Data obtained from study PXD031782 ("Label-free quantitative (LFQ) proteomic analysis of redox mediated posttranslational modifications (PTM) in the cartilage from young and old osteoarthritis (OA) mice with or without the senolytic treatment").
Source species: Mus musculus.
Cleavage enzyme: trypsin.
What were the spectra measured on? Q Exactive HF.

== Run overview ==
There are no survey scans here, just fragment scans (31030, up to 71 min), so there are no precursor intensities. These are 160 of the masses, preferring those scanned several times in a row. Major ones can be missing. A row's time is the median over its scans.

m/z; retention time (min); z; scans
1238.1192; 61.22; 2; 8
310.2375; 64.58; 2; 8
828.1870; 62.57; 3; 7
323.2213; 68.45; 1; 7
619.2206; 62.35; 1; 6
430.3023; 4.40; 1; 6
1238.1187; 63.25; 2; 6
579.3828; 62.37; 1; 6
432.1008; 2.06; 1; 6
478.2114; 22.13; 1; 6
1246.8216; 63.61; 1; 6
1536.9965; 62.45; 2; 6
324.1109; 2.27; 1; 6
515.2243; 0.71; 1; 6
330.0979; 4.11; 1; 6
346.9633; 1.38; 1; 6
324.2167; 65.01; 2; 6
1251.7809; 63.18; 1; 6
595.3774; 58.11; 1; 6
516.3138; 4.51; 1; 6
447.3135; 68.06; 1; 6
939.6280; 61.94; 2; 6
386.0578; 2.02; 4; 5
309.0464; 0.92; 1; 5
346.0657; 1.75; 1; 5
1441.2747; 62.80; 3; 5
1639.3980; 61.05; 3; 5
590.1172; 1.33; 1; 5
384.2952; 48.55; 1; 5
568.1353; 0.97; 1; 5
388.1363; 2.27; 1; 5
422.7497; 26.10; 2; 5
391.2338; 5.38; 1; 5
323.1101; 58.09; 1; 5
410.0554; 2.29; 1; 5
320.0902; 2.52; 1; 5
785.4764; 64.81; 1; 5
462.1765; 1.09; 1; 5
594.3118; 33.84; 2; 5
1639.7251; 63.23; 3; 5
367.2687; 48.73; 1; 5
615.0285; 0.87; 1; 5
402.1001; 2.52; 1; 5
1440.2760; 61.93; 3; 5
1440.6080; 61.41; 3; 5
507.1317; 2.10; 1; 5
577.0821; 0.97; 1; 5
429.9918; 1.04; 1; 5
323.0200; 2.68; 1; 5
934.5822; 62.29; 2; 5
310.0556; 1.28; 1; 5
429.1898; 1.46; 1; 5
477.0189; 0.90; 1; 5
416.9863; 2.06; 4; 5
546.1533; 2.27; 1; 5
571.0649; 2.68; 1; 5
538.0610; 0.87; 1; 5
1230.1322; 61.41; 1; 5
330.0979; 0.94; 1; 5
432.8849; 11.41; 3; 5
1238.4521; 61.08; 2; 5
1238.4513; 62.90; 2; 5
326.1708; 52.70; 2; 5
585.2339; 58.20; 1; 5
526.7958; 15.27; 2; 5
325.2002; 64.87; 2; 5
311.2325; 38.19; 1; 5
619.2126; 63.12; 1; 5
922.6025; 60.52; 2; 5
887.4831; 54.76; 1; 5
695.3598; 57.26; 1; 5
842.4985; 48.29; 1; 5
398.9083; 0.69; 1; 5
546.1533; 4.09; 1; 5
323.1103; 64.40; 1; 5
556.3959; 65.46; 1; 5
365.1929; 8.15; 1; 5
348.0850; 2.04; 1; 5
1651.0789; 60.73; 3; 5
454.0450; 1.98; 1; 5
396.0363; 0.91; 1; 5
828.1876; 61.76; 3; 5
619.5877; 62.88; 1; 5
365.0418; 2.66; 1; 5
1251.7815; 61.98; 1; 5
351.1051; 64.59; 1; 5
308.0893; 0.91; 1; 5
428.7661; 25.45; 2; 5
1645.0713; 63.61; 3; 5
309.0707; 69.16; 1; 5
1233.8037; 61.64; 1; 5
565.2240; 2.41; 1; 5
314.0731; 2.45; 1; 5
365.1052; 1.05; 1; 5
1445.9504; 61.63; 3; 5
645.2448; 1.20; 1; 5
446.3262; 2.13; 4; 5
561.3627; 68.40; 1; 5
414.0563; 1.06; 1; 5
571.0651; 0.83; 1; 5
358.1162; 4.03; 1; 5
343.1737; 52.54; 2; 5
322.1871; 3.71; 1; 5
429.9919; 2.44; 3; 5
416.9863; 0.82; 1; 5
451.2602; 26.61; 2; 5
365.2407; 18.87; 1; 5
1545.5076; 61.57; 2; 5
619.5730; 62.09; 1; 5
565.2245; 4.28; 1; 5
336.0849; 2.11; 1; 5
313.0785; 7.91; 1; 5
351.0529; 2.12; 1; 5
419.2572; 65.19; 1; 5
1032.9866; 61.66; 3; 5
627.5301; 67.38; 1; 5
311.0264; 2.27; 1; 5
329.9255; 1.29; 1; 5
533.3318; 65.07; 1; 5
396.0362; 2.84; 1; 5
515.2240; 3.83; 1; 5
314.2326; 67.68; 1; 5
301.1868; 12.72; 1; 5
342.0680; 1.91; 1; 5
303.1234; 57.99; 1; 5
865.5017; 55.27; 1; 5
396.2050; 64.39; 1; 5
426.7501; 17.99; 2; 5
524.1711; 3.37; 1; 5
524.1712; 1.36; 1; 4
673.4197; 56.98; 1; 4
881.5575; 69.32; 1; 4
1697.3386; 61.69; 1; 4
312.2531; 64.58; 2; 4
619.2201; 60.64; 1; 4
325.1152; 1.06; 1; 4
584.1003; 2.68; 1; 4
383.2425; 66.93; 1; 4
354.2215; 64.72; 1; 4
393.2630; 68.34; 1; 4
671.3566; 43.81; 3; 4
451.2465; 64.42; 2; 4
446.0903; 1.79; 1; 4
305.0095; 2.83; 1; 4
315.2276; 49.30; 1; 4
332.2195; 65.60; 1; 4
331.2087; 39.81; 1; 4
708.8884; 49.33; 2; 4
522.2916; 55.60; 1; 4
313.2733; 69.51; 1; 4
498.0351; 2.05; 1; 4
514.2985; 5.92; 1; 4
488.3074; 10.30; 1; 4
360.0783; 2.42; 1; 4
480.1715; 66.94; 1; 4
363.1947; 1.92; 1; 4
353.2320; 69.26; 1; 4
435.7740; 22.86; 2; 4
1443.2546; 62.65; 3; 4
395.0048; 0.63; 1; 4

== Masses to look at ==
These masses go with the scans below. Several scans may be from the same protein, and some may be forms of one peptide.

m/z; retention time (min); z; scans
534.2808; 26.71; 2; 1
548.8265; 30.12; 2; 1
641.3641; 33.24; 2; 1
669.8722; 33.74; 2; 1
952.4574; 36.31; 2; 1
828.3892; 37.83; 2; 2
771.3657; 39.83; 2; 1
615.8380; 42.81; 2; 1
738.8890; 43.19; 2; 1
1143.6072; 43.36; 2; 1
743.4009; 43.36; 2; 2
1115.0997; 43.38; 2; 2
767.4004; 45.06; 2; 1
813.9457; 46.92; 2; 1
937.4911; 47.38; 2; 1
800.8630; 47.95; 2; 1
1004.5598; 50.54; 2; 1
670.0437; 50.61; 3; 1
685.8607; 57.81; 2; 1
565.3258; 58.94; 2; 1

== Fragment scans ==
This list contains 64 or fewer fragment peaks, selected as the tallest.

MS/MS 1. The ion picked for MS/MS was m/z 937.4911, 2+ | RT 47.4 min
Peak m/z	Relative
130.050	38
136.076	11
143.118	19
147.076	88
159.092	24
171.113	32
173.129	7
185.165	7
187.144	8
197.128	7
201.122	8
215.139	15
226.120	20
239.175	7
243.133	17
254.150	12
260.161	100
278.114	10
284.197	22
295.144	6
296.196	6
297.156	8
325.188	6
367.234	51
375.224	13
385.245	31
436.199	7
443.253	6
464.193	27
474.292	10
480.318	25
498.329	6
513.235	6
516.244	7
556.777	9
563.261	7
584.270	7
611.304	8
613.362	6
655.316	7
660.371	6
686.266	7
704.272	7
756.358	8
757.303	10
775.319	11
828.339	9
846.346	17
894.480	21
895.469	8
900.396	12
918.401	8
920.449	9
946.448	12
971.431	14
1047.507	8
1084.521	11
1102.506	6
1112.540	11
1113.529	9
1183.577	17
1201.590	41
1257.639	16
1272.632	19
Matches: {"AVLTIDETGTEAAAATVLQ": "very high, 99%"}
What each peak is:
y1 +Q	147.076
y2 +L	260.161
b2 +AV	171.113
b3 +L	284.197
b4 +T	385.245
b5 +I	498.329
b12	1201.590
b13 +A	1272.632
y1-NH3	130.050
y2-NH3	243.133
y4-NH3	443.253
b4-H2O	367.234
b5-H2O	480.318
b11-H2O	1112.540
b12-H2O	1183.577
a2	143.118
internal TV-CO	173.129
internal LT-CO	187.144
internal LT-H2O	197.128
internal TV	201.122
internal LT	215.139

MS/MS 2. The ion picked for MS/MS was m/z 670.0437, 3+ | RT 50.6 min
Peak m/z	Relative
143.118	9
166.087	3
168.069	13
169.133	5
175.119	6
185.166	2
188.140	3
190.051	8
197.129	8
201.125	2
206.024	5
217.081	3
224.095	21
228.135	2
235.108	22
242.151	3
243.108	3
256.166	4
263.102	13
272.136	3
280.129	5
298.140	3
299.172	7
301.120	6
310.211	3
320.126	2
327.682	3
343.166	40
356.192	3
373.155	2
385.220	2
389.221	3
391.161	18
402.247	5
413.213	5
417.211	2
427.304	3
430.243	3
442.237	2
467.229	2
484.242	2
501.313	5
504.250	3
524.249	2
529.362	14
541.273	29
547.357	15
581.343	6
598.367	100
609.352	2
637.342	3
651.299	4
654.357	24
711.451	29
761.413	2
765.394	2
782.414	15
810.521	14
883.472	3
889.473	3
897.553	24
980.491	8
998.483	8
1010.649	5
Matches: {"[Carbamidomethyl]-LQNQLQTDLSVIPVINR": "moderate, 75%", "something else": "very low, 25%"}
What each peak is:
y1 +R	175.119
y3 +IN	402.247
y4 +V	501.313
y5 +P	598.367
y6 +I	711.451
y7 +V	810.521
y8 +S	897.553
b2 +[Carbamidomethyl]-LQ	299.172
b3 +N	413.213
b4 +Q	541.273
b5 +L	654.357
b6 +Q	782.414
b7 +T	883.472
b8 +D	998.483
y2-NH3	272.136
y5-NH3	581.343
b4-NH3	524.249
b6-NH3	765.394
a1	143.118
a3	385.220
internal PV-CO	169.133
internal PV	197.129
internal LS	201.125
internal TD	217.081
internal IN	228.135
internal QL	242.151
internal QN	243.108
internal VIP	310.211
internal NQL	356.192

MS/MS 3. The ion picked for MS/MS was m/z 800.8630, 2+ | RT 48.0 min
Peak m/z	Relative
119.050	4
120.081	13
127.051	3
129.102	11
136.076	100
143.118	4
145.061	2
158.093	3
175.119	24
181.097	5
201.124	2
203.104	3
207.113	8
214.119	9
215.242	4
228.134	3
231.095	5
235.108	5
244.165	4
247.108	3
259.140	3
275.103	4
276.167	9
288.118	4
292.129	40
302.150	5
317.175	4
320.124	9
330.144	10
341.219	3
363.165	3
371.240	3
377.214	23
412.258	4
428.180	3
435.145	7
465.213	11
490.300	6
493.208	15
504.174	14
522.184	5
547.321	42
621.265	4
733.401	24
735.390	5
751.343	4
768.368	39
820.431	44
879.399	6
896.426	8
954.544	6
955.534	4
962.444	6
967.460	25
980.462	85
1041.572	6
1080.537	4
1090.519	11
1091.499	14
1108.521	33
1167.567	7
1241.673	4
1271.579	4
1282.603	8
Matches: {"[Gln->pyro-Glu]-QFAYQC[Carbamidomethyl]SWGLTTR": "very high, 99%"}
What each peak is:
y1 +R	175.119
y2 +T	276.167
y3 +T	377.214
y4 +L	490.300
y5 +G	547.321
y6 +W	733.401
y7 +S	820.431
y8 +C[Carbamidomethyl]	980.462
y9 +Q	1108.521
y10 +Y	1271.579
b3 +[Gln->pyro-Glu]-QFA	330.144
b4 +Y	493.208
b5 +Q	621.265
y1-NH3	158.093
y2-NH3	259.140
y8-H2O	962.444
y9-H2O	1090.519
y9-NH3	1091.499
a3	302.150
a4	465.213
internal TT	203.104
internal AY-CO	207.113
internal AY	235.108
internal YQ	292.129
internal AYQ	363.165
imm F	120.081
imm Y	136.076

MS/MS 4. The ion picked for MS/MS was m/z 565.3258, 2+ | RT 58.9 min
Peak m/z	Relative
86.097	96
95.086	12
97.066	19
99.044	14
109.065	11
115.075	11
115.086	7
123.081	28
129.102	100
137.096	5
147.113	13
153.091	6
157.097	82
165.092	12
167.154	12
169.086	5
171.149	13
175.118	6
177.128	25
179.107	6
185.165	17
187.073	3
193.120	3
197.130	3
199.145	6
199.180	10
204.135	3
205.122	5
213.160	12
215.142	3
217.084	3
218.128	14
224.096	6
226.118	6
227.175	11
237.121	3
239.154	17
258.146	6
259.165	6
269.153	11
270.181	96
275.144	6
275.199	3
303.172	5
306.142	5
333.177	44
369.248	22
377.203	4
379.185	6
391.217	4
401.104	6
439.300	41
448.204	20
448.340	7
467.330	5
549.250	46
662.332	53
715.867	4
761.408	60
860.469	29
Matches: {"[Carbamyl]-ILVVITDGEK": "high, 90%"}
What each peak is:
y1 +K	147.113
y3 +GE	333.177
y4 +D	448.204
y5 +T	549.250
y6 +I	662.332
y7 +V	761.408
y8 +V	860.469
b1 +[Carbamyl]-I	157.097
b2 +L	270.181
b3 +V	369.248
y2-H2O	258.146
a1	129.102
internal VV-CO	171.149
internal LV-CO	185.165
internal GE	187.073
internal VV	199.145
internal LV	213.160
internal TD	217.084
imm L/I	86.097

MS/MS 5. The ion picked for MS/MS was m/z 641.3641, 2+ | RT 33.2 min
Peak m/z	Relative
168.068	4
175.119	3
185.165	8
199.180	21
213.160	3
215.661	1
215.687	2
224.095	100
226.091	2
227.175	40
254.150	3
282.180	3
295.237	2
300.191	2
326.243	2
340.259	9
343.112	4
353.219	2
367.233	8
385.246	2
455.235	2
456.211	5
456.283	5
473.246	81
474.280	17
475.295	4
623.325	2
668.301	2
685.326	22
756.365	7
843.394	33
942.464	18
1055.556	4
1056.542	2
Matches: {"LLIVSAPDPSNR": "very high, 99%"}
What each peak is:
y1 +R	175.119
y4 +PSN	473.246
y6 +PD	685.326
y7 +A	756.365
y8 +S	843.394
y9 +V	942.464
y10 +I	1055.556
b2 +LL	227.175
b3 +I	340.259
y4-H2O	455.235
y6-NH3	668.301
a2	199.180
internal IV-CO	185.165
internal IV	213.160
internal IVS-H2O	282.180
internal IVS	300.191
internal LIV	326.243

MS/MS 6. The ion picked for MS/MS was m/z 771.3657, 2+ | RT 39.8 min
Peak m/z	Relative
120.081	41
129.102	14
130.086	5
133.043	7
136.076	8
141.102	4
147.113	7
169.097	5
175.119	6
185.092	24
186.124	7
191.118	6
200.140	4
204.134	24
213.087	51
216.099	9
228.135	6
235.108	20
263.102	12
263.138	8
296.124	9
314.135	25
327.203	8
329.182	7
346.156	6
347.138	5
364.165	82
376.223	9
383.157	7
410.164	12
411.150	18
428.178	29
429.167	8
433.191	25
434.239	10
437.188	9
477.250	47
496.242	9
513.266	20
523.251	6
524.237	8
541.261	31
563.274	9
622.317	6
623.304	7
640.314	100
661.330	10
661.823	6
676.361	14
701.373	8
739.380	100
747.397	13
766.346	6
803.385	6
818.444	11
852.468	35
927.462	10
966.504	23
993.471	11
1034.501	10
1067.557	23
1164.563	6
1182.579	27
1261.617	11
Matches: {"FDPDTNIVYLC[Carbamidomethyl]GK": "very high, 99%"}
What each peak is:
y1 +K	147.113
y2 +G	204.134
y3 +C[Carbamidomethyl]	364.165
y4 +L	477.250
y5 +Y	640.314
y6 +V	739.380
y7 +I	852.468
y8 +N	966.504
y9 +T	1067.557
y10 +D	1182.579
b2 +FD	263.102
y1-H2O	129.102
y1-NH3	130.086
y2-H2O	186.124
y3-H2O	346.156
y3-NH3	347.138
y10-H2O	1164.563
y11-H2O	1261.617
a2	235.108
internal DP-CO	185.092
internal NI-CO	200.140
internal DP	213.087
internal TN	216.099
internal NI	228.135
internal VY	263.138
internal PDT-H2O	296.124
internal PDT	314.135
internal NIV	327.203
internal TNI	329.182
internal IVY	376.223
internal PDTN	428.178
internal YLC[Carbamidomethyl]	437.188
internal PDTNI	541.261
imm F	120.081
imm C(cam)	133.043
imm Y	136.076

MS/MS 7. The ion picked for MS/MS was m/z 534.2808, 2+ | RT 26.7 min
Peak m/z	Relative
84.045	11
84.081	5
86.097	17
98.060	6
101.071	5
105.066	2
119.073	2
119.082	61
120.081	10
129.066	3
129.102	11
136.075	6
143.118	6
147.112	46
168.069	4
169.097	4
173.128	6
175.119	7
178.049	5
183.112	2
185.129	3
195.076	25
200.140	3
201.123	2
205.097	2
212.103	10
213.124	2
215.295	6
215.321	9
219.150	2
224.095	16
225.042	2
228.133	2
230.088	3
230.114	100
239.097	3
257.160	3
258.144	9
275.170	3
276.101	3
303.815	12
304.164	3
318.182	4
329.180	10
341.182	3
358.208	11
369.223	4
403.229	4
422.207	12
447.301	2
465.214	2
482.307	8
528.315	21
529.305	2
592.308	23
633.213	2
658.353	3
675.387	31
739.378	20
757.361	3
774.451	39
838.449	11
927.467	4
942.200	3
Matches: {"TQVFGLM[Oxidation]QK": "very high, 99%"}
What each peak is:
y1 +K	147.112
y2 +Q	275.170
y3 +M[Oxidation]	422.207
y5 +GL	592.308
y6 +F	739.378
y7 +V	838.449
b2 +TQ	230.114
b3 +V	329.180
y1-H2O	129.102
y2-H2O	257.160
y2-NH3	258.144
y3-CH4SO	358.208
y5-CH4SO	528.315
y7-CH4SO	774.451
b2-H2O	212.103
internal QV-CO	200.140
internal FG	205.097
internal QV	228.133
internal M[Oxidation]Q	276.101
internal VFG	304.164
internal FGL	318.182
internal FGLM[Oxidation]	465.214
imm Q-NH3	84.045
imm K-NH3	84.081
imm L/I	86.097
imm Q	101.071
imm F	120.081

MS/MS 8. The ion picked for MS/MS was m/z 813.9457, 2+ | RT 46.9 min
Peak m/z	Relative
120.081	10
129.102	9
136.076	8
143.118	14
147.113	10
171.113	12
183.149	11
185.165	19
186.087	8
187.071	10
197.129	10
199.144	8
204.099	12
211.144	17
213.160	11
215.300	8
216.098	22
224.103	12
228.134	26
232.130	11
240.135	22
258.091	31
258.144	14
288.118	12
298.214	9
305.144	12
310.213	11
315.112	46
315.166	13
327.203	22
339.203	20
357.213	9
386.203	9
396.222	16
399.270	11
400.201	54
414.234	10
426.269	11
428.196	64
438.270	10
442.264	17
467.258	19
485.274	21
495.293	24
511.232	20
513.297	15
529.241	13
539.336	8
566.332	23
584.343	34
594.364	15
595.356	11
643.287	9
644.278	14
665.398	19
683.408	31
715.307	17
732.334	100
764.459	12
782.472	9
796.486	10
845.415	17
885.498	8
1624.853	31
Matches: {"VASVQVVVIPC[Carbamidomethyl]GITNA": "very high, 99%"}
What each peak is:
y2 +NA	204.099
y3 +T	305.144
y7	732.334
y8 +I	845.415
b2 +VA	171.113
b3 +S	258.144
b4 +V	357.213
b5 +Q	485.274
b6 +V	584.343
b7 +V	683.408
b8 +V	782.472
y2-H2O	186.087
y2-NH3	187.071
y3-NH3	288.118
y7-NH3	715.307
b3-H2O	240.135
b4-H2O	339.203
b5-H2O	467.258
b6-H2O	566.332
b7-H2O	665.398
b8-H2O	764.459
a2	143.118
internal VVV	298.214
internal VIP	310.213
internal PC[Carbamidomethyl]G	315.112
internal SVQ	315.166
internal VQV	327.203
internal ASVQ	386.203
internal SVQV	414.234
internal VQVV	426.269
internal IPC[Carbamidomethyl]G	428.196
internal PC[Carbamidomethyl]GIT	529.241
internal PC[Carbamidomethyl]GITN	643.287

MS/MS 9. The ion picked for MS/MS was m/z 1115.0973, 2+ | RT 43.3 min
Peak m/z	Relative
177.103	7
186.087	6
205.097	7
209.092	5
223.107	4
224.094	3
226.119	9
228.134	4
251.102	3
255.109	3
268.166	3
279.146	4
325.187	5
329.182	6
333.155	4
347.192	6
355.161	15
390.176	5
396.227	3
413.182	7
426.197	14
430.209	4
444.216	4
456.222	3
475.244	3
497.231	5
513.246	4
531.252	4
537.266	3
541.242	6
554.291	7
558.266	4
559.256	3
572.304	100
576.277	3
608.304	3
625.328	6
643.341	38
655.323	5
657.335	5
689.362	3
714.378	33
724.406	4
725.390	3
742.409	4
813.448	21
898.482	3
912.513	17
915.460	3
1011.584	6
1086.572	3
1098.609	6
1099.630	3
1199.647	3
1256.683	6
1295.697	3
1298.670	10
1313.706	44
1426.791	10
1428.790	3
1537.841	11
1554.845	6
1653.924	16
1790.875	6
Matches: {"GFGQSVVQLGGTSVVVAAPQEAK": "very high, 99%"}
What each peak is:
y3 +EAK	347.192
y5 +PQ	572.304
y6 +A	643.341
y7 +A	714.378
y8 +V	813.448
y9 +V	912.513
y10 +V	1011.584
y11 +S	1098.609
y13 +GT	1256.683
y14 +G	1313.706
y15 +L	1426.791
y16 +Q	1554.845
y17 +V	1653.924
b2 +GF	205.097
b4 +GQ	390.176
b6 +SV	576.277
y3-H2O	329.182
y5-H2O	554.291
y6-H2O	625.328
y14-H2O	1295.697
b6-H2O	558.266
b6-NH3	559.256
b7-H2O	657.335
b9-H2O	898.482
a2	177.103
internal GQ	186.087
internal PQ	226.119
internal VQ	228.134
internal FGQ	333.155
internal PQE	355.161
internal APQE	426.197

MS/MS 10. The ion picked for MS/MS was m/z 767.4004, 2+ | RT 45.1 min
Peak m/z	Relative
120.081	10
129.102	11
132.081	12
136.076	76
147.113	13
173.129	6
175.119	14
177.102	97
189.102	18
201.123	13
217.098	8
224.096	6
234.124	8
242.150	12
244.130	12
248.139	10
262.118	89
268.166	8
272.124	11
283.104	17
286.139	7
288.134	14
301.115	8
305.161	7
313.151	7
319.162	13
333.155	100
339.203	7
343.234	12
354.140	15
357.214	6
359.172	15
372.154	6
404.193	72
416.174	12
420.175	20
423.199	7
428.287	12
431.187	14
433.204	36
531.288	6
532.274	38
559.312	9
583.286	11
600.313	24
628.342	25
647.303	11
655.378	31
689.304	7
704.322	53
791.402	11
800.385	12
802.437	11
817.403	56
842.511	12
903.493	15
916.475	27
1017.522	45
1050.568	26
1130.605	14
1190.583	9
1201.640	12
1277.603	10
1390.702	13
Matches: {"[Carbamidomethyl]-FGAALTVLGDVNGDK": "moderate, 70%", "something else": "very low, 30%"}
What each peak is:
y1 +K	147.113
y3 +GD	319.162
y4 +N	433.204
y5 +V	532.274
y6 +D	647.303
y7 +G	704.322
y8 +L	817.403
y9 +V	916.475
y10 +T	1017.522
y11 +L	1130.605
y12 +A	1201.640
b2 +[Carbamidomethyl]-FG	262.118
b3 +A	333.155
b4 +A	404.193
y1-H2O	129.102
y2-H2O	244.130
y4-NH3	416.174
y8-NH3	800.385
b6-H2O	600.313
a1	177.102
a2	234.124
a3	305.161
internal TV-CO	173.129
internal TV	201.123
internal GDV	272.124
internal LGD	286.139
internal AALT	357.214
imm F	120.081

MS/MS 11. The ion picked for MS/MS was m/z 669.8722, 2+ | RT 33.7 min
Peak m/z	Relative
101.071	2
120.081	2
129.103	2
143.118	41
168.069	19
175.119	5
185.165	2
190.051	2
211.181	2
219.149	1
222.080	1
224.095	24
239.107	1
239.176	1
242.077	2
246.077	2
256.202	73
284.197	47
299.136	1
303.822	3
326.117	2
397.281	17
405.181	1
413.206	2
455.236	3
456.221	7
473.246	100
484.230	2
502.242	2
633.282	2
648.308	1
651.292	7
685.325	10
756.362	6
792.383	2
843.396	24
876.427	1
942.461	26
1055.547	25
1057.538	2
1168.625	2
Relative to scan 5, the neutral mass is about 57.02 Da heavier. Shared peaks include scan 5's y1, y4, y6, y7, y8, y9 and y10. Moved by the same mass: scan 5's b2 to 284.197, b3 to 397.281.
Matches: {"[Carbamidomethyl]-LLIVSAPDPSNR": "high, 85%", "something else": "very low, 15%"}
What each peak is:
y1 +R	175.119
y4 +PSN	473.246
y6 +PD	685.325
y7 +A	756.362
y8 +S	843.396
y9 +V	942.461
y10 +I	1055.547
y11 +L	1168.625
b2 +[Carbamidomethyl]-LL	284.197
b3 +I	397.281
y4-H2O	455.236
y4-NH3	456.221
a1	143.118
a2	256.202
internal PSN	299.136

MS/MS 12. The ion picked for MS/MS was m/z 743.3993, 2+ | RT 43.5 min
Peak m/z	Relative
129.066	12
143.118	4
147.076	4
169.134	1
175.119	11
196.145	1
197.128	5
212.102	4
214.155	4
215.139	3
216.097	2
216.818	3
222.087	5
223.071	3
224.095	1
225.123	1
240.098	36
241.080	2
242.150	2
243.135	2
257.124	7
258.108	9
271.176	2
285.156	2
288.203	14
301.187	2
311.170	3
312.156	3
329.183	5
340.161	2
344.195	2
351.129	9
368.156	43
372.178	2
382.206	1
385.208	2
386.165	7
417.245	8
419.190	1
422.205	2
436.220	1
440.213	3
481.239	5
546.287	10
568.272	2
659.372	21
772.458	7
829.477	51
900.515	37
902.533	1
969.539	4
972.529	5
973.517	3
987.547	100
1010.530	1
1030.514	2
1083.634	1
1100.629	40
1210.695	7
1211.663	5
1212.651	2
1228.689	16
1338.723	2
Matches: {"EQQLSAGIIEELR": "very high, 99%"}
What each peak is:
y1 +R	175.119
y2 +L	288.203
y3 +E	417.245
y4 +E	546.287
y5 +I	659.372
y6 +I	772.458
y7 +G	829.477
y8 +A	900.515
y9 +S	987.547
y10 +L	1100.629
y11 +Q	1228.689
b2 +EQ	258.108
b3 +Q	386.165
y2-NH3	271.176
y9-H2O	969.539
y11-NH3	1211.663
b2-H2O	240.098
b2-NH3	241.080
b3-H2O	368.156
b4-H2O	481.239
b5-H2O	568.272
internal AG	129.066
internal QL-CO	214.155
internal IE-CO	215.139
internal SAG	216.097
internal IE-H2O	225.123
internal QL	242.150
internal IE	243.135
internal QQ	257.124
internal QLS-H2O	311.170
internal QLS	329.183
internal IEE	372.178

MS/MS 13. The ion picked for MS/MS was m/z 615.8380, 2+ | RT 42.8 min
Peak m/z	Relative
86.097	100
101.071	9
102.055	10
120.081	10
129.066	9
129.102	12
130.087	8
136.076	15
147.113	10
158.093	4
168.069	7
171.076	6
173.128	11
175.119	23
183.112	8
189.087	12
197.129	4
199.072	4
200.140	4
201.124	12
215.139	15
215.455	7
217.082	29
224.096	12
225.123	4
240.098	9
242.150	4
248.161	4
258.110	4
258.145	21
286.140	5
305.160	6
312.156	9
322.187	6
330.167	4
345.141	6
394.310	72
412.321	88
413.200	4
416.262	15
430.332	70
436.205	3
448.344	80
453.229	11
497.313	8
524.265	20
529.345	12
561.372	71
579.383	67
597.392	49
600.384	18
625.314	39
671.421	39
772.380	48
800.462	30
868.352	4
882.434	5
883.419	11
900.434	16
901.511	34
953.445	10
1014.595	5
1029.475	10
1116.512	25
Matches: {"TDITEAALGALR": "very high, 99%"}
What each peak is:
y1 +R	175.119
y4 +GAL	416.262
y5 +L	529.345
y6 +A	600.384
y7 +A	671.421
y8 +E	800.462
y9 +T	901.511
y10 +I	1014.595
b2 +TD	217.082
b3 +I	330.167
y1-NH3	158.093
b2-H2O	199.072
b3-H2O	312.156
b4-H2O	413.200
a2	189.087
internal ALG	242.150
imm L/I	86.097
imm E	102.055

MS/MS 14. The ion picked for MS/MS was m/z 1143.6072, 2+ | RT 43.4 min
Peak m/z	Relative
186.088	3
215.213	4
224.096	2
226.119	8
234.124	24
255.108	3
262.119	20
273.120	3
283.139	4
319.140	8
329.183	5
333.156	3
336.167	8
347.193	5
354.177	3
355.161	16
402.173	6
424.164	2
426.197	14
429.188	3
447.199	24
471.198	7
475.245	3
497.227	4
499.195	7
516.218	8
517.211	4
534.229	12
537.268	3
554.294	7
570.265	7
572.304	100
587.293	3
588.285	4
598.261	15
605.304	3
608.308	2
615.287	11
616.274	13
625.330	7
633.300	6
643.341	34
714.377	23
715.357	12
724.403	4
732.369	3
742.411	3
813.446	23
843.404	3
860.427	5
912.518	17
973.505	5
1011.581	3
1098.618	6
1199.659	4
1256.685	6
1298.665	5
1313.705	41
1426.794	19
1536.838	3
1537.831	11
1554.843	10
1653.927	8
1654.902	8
Compared with scan 9, the neutral mass is about 57.02 Da heavier. The peaks in common include that scan's y9, y10, y11, y13, y14, y15, y16 and y17. Shifted by that mass: that scan's b2 to 262.119, b4 to 447.199, b6 to 633.300.
Matches: {"[Carbamidomethyl]-GFGQSVVQLGGTSVVVAAPQEAK": "moderate, 65%", "something else": "very low, 35%"}
What each peak is:
y3 +EAK	347.193
y4 +Q	475.245
y5 +P	572.304
y6 +A	643.341
y7 +A	714.377
y8 +V	813.446
y9 +V	912.518
y10 +V	1011.581
y11 +S	1098.618
y12 +T	1199.659
y13 +G	1256.685
y14 +G	1313.705
y15 +L	1426.794
y16 +Q	1554.843
y17 +V	1653.927
b2 +[Carbamidomethyl]-GF	262.119
b3 +G	319.140
b4 +Q	447.199
b5 +S	534.229
b6 +V	633.300
b7 +V	732.369
b8 +Q	860.427
b9 +L	973.505
y3-H2O	329.183
y5-H2O	554.294
y6-H2O	625.330
y16-H2O	1536.838
y16-NH3	1537.831
b4-H2O	429.188
b5-H2O	516.218
b6-H2O	615.287
b6-NH3	616.274
b8-NH3	843.404
a2	234.124
a6	605.304
internal GQ	186.088
internal PQ	226.119
internal GQS-H2O	255.108
internal GQS	273.120
internal FGQ	333.156
internal PQE	355.161
internal APQE	426.197

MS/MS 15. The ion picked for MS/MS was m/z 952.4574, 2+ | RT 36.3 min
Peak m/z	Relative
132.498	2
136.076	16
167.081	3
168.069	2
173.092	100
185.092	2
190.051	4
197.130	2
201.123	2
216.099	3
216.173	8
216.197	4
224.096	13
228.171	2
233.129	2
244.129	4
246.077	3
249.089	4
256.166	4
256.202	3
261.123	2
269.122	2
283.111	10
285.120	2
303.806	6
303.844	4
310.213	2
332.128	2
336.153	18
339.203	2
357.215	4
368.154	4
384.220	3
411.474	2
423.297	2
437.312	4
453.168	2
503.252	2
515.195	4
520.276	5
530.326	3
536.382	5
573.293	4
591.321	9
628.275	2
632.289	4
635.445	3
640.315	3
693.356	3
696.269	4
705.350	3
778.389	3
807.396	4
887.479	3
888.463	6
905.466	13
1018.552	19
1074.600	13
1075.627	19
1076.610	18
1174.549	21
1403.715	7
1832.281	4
Matches: {"KDLYANTVLSGGTTM[Oxidation]YPG": "very high, 99%"}
What each peak is:
y2 +PG	173.092
y3 +Y	336.153
b2 +KD	244.129
b3 +L	357.215
b4 +Y	520.276
b5 +A	591.321
b6 +N	705.350
b8 +TV	905.466
b9 +L	1018.552
b3-H2O	339.203
b4-NH3	503.252
b5-H2O	573.293
b8-H2O	887.479
b8-NH3	888.463
b14-H2O	1403.715
internal TV	201.123
internal NT	216.099
internal YP-CO	233.129
internal TM[Oxidation]	249.089
internal YP	261.123
imm Y	136.076

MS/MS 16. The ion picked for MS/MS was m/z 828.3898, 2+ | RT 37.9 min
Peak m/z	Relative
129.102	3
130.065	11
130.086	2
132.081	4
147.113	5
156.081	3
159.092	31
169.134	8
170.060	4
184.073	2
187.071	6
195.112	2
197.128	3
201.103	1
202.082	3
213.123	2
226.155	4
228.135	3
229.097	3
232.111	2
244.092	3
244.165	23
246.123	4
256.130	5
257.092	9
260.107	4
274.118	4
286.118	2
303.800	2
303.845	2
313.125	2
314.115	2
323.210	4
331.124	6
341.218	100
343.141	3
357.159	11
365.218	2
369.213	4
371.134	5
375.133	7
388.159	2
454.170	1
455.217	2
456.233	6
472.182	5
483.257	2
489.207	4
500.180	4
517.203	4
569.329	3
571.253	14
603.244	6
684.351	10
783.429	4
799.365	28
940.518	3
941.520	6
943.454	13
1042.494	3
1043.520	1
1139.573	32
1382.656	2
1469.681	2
Matches: {"WSGGEPVC[Carbamidomethyl]VDIDPPK": "very high, 99%"}
What each peak is:
y1 +K	147.113
y2 +P	244.165
y3 +P	341.218
y5 +ID	569.329
y6 +D	684.351
y7 +V	783.429
y8 +C[Carbamidomethyl]	943.454
y10 +PV	1139.573
y13 +GGE	1382.656
y14 +S	1469.681
b2 +WS	274.118
b4 +GG	388.159
b5 +E	517.203
y1-H2O	129.102
y1-NH3	130.086
y2-H2O	226.155
y3-H2O	323.210
b3-H2O	313.125
a2	246.123
a5	489.207
internal PV-CO	169.134
internal SGG-H2O	184.073
internal GE	187.071
internal PP	195.112
internal PV	197.128
internal SGG	202.082
internal VC[Carbamidomethyl]-CO	232.111
internal GGE	244.092
internal VC[Carbamidomethyl]	260.107
internal SGGE	331.124
internal PVC[Carbamidomethyl]	357.159
internal C[Carbamidomethyl]VD	375.133
internal PVC[Carbamidomethyl]VD	571.253
imm W	159.092

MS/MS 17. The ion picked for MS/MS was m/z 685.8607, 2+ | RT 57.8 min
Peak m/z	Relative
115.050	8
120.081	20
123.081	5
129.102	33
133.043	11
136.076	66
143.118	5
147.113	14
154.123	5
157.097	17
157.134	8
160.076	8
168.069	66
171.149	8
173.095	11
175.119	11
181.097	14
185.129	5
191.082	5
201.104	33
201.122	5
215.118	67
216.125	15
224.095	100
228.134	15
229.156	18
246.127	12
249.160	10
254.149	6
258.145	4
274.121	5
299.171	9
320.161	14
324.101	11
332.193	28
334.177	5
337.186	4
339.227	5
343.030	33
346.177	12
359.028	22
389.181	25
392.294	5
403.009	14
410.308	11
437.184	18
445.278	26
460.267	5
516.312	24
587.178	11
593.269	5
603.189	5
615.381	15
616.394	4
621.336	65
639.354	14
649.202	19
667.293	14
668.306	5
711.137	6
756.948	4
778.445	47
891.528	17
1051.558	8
Matches: {"[Carbamyl]-LYC[Carbamidomethyl]IYVAIGQK": "high, 85%", "something else": "very low, 15%"}
What each peak is:
y1 +K	147.113
y3 +GQ	332.193
y4 +I	445.278
y5 +A	516.312
y6 +V	615.381
y7 +Y	778.445
y8 +I	891.528
y9 +C[Carbamidomethyl]	1051.558
b1 +[Carbamyl]-L	157.097
b2 +Y	320.161
b4 +C[Carbamidomethyl]I	593.269
y2-NH3	258.145
a1	129.102
internal IGQ	299.171
internal YVA	334.177
internal YC[Carbamidomethyl]I	437.184
imm C(cam)	133.043
imm Y	136.076

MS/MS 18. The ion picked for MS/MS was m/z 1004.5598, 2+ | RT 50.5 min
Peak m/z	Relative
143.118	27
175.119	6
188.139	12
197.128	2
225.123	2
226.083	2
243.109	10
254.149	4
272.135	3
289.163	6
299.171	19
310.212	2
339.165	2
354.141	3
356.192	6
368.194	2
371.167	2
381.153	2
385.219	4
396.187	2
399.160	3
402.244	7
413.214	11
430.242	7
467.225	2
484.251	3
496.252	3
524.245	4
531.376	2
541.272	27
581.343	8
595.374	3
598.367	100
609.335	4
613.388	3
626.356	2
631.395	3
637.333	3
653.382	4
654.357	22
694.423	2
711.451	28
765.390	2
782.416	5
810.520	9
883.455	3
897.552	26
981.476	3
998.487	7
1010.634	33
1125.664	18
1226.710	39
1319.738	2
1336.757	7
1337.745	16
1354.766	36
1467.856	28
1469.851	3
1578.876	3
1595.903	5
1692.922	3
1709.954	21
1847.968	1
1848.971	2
Matches: {"[Carbamidomethyl]-LQNQLQTDLSVIPVINR": "very low, 35%", "something else": "moderate, 65%"}
What each peak is:
y1 +R	175.119
y2 +N	289.163
y3 +I	402.244
y5 +PV	598.367
y6 +I	711.451
y7 +V	810.520
y8 +S	897.552
y9 +L	1010.634
y10 +D	1125.664
y11 +T	1226.710
y12 +Q	1354.766
y13 +L	1467.856
y14 +Q	1595.903
y15 +N	1709.954
b2 +[Carbamidomethyl]-LQ	299.171
b3 +N	413.214
b4 +Q	541.272
b5 +L	654.357
b6 +Q	782.416
b7 +T	883.455
b8 +D	998.487
y2-NH3	272.135
y5-NH3	581.343
y6-NH3	694.423
y12-H2O	1336.757
y12-NH3	1337.745
y14-NH3	1578.876
y15-NH3	1692.922
b3-NH3	396.187
b4-NH3	524.245
b5-NH3	637.333
b6-NH3	765.390
a1	143.118
a3	385.219
internal PV	197.128
internal QN	243.109
internal VIP	310.212
internal NQL	356.192
internal QNQ	371.167
internal QNQL	484.251

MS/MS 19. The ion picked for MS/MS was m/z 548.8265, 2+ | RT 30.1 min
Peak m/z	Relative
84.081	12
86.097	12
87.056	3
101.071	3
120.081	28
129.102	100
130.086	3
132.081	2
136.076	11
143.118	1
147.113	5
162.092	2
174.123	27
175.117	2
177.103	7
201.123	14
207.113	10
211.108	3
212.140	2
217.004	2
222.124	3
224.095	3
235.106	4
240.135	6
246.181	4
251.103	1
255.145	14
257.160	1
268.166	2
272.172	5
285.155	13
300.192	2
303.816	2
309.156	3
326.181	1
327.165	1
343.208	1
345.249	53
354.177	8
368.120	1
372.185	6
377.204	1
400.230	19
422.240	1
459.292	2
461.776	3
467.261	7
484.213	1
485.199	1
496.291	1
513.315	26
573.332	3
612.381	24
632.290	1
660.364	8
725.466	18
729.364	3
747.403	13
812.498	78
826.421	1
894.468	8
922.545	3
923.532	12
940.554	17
Matches: {"[Carbamidomethyl]-VQSLVLGAPR": "high, 90%"}
What each peak is:
y1 +R	175.117
y2 +P	272.172
y3 +A	343.208
y4 +G	400.230
y5 +L	513.315
y5^2+	257.160
y6 +V	612.381
y7 +L	725.466
y8 +S	812.498
y9 +Q	940.554
b2 +[Carbamidomethyl]-VQ	285.155
b3 +S	372.185
y2-NH3	255.145
y3-NH3	326.181
y5-NH3	496.291
y9-NH3	923.532
y9-H2O^2+	461.776
b3-H2O	354.177
b4-H2O	467.261
a1	129.102
internal SL	201.123
internal SLV	300.192
imm L/I	86.097
imm Q	101.071

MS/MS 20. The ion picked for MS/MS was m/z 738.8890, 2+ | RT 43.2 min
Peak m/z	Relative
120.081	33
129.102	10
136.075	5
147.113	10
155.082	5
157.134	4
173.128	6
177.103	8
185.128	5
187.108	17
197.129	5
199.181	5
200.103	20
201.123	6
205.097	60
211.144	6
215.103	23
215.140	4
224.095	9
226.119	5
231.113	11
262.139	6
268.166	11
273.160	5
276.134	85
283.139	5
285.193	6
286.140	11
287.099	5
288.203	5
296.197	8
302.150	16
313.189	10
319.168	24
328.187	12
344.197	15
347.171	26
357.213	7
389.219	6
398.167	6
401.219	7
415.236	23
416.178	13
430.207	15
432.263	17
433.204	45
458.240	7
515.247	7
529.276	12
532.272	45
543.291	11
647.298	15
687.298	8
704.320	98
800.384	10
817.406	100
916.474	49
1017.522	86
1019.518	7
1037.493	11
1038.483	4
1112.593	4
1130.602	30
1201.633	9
Matches: {"FGAALTVLGDVNGDK": "very high, 99%"}
What each peak is:
y1 +K	147.113
y2 +D	262.139
y4 +NG	433.204
y5 +V	532.272
y6 +D	647.298
y7 +G	704.320
y8 +L	817.406
y9 +V	916.474
y10 +T	1017.522
y11 +L	1130.602
y12 +A	1201.633
b2 +FG	205.097
b3 +A	276.134
b4 +A	347.171
y1-H2O	129.102
y4-NH3	416.178
y5-NH3	515.247
y7-NH3	687.298
y8-NH3	800.384
y11-H2O	1112.593
b6-H2O	543.291
a2	177.103
internal AL-CO	157.134
internal TV-CO	173.128
internal AL	185.128
internal DV-CO	187.108
internal LT-H2O	197.129
internal GAA	200.103
internal TV	201.123
internal DV	215.103
internal LT	215.140
internal LGD	286.140
internal NGD	287.099
internal GAAL	313.189
internal AALT	357.213
imm F	120.081

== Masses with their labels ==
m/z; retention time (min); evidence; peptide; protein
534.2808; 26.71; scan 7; TQVFGLM[Oxidation]QK; Itgam
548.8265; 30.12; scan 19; [Carbamidomethyl]-VQSLVLGAPR; Itgam
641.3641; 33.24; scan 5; LLIVSAPDPSNR; Srpx2
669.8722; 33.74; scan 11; [Carbamidomethyl]-LLIVSAPDPSNR; Srpx2
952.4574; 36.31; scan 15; KDLYANTVLSGGTTM[Oxidation]YPG; Actg1 (or a close relative)
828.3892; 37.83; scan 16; WSGGEPVC[Carbamidomethyl]VDIDPPK; Srpx2
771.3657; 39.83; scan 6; FDPDTNIVYLC[Carbamidomethyl]GK; Coro1a
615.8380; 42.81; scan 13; TDITEAALGALR; Fdxr
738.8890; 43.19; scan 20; FGAALTVLGDVNGDK; Itgam
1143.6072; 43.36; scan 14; [Carbamidomethyl]-GFGQSVVQLGGTSVVVAAPQEAK (uncertain); a variant or close relative of Itgam, if the peptide is right
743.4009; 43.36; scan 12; EQQLSAGIIEELR; Srpx2
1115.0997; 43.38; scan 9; GFGQSVVQLGGTSVVVAAPQEAK; a variant or close relative of Itgam
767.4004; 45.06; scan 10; [Carbamidomethyl]-FGAALTVLGDVNGDK (uncertain); Itgam, if the peptide is right
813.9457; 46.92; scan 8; VASVQVVVIPC[Carbamidomethyl]GITNA; Eprs1
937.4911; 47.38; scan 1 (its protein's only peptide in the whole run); AVLTIDETGTEAAAATVLQ; Serpina1d (or a close relative) (rests on one peptide)
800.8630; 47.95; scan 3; [Gln->pyro-Glu]-QFAYQC[Carbamidomethyl]SWGLTTR; Eprs1
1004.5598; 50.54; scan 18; [Carbamidomethyl]-LQNQLQTDLSVIPVINR (only a guess); Anpep, if the peptide is right
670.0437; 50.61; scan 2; [Carbamidomethyl]-LQNQLQTDLSVIPVINR (uncertain); Anpep, if the peptide is right
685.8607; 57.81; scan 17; [Carbamyl]-LYC[Carbamidomethyl]IYVAIGQK; Atp5f1a
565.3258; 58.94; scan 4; [Carbamyl]-ILVVITDGEK; Itgam

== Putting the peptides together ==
- Scans 3 and 8: 2 peptides of Bifunctional glutamate/proline--tRNA ligase (Eprs1, Q8CGC7). These scans cover residues 1266-1278 and 1299-1314 of its 1512 residues.
- Scans 4, 7, 9, 19 and 20: 5 peptides of Integrin alpha-M (Itgam, P05555) or of its close relatives. Scans 10 and 14 may belong here too.
- Scans 5, 11, 12 and 16: 3 peptides of Sushi repeat-containing protein SRPX2 (Srpx2, Q8R054). These scans cover residues 172-186, 347-358 and 397-409 of its 468 residues.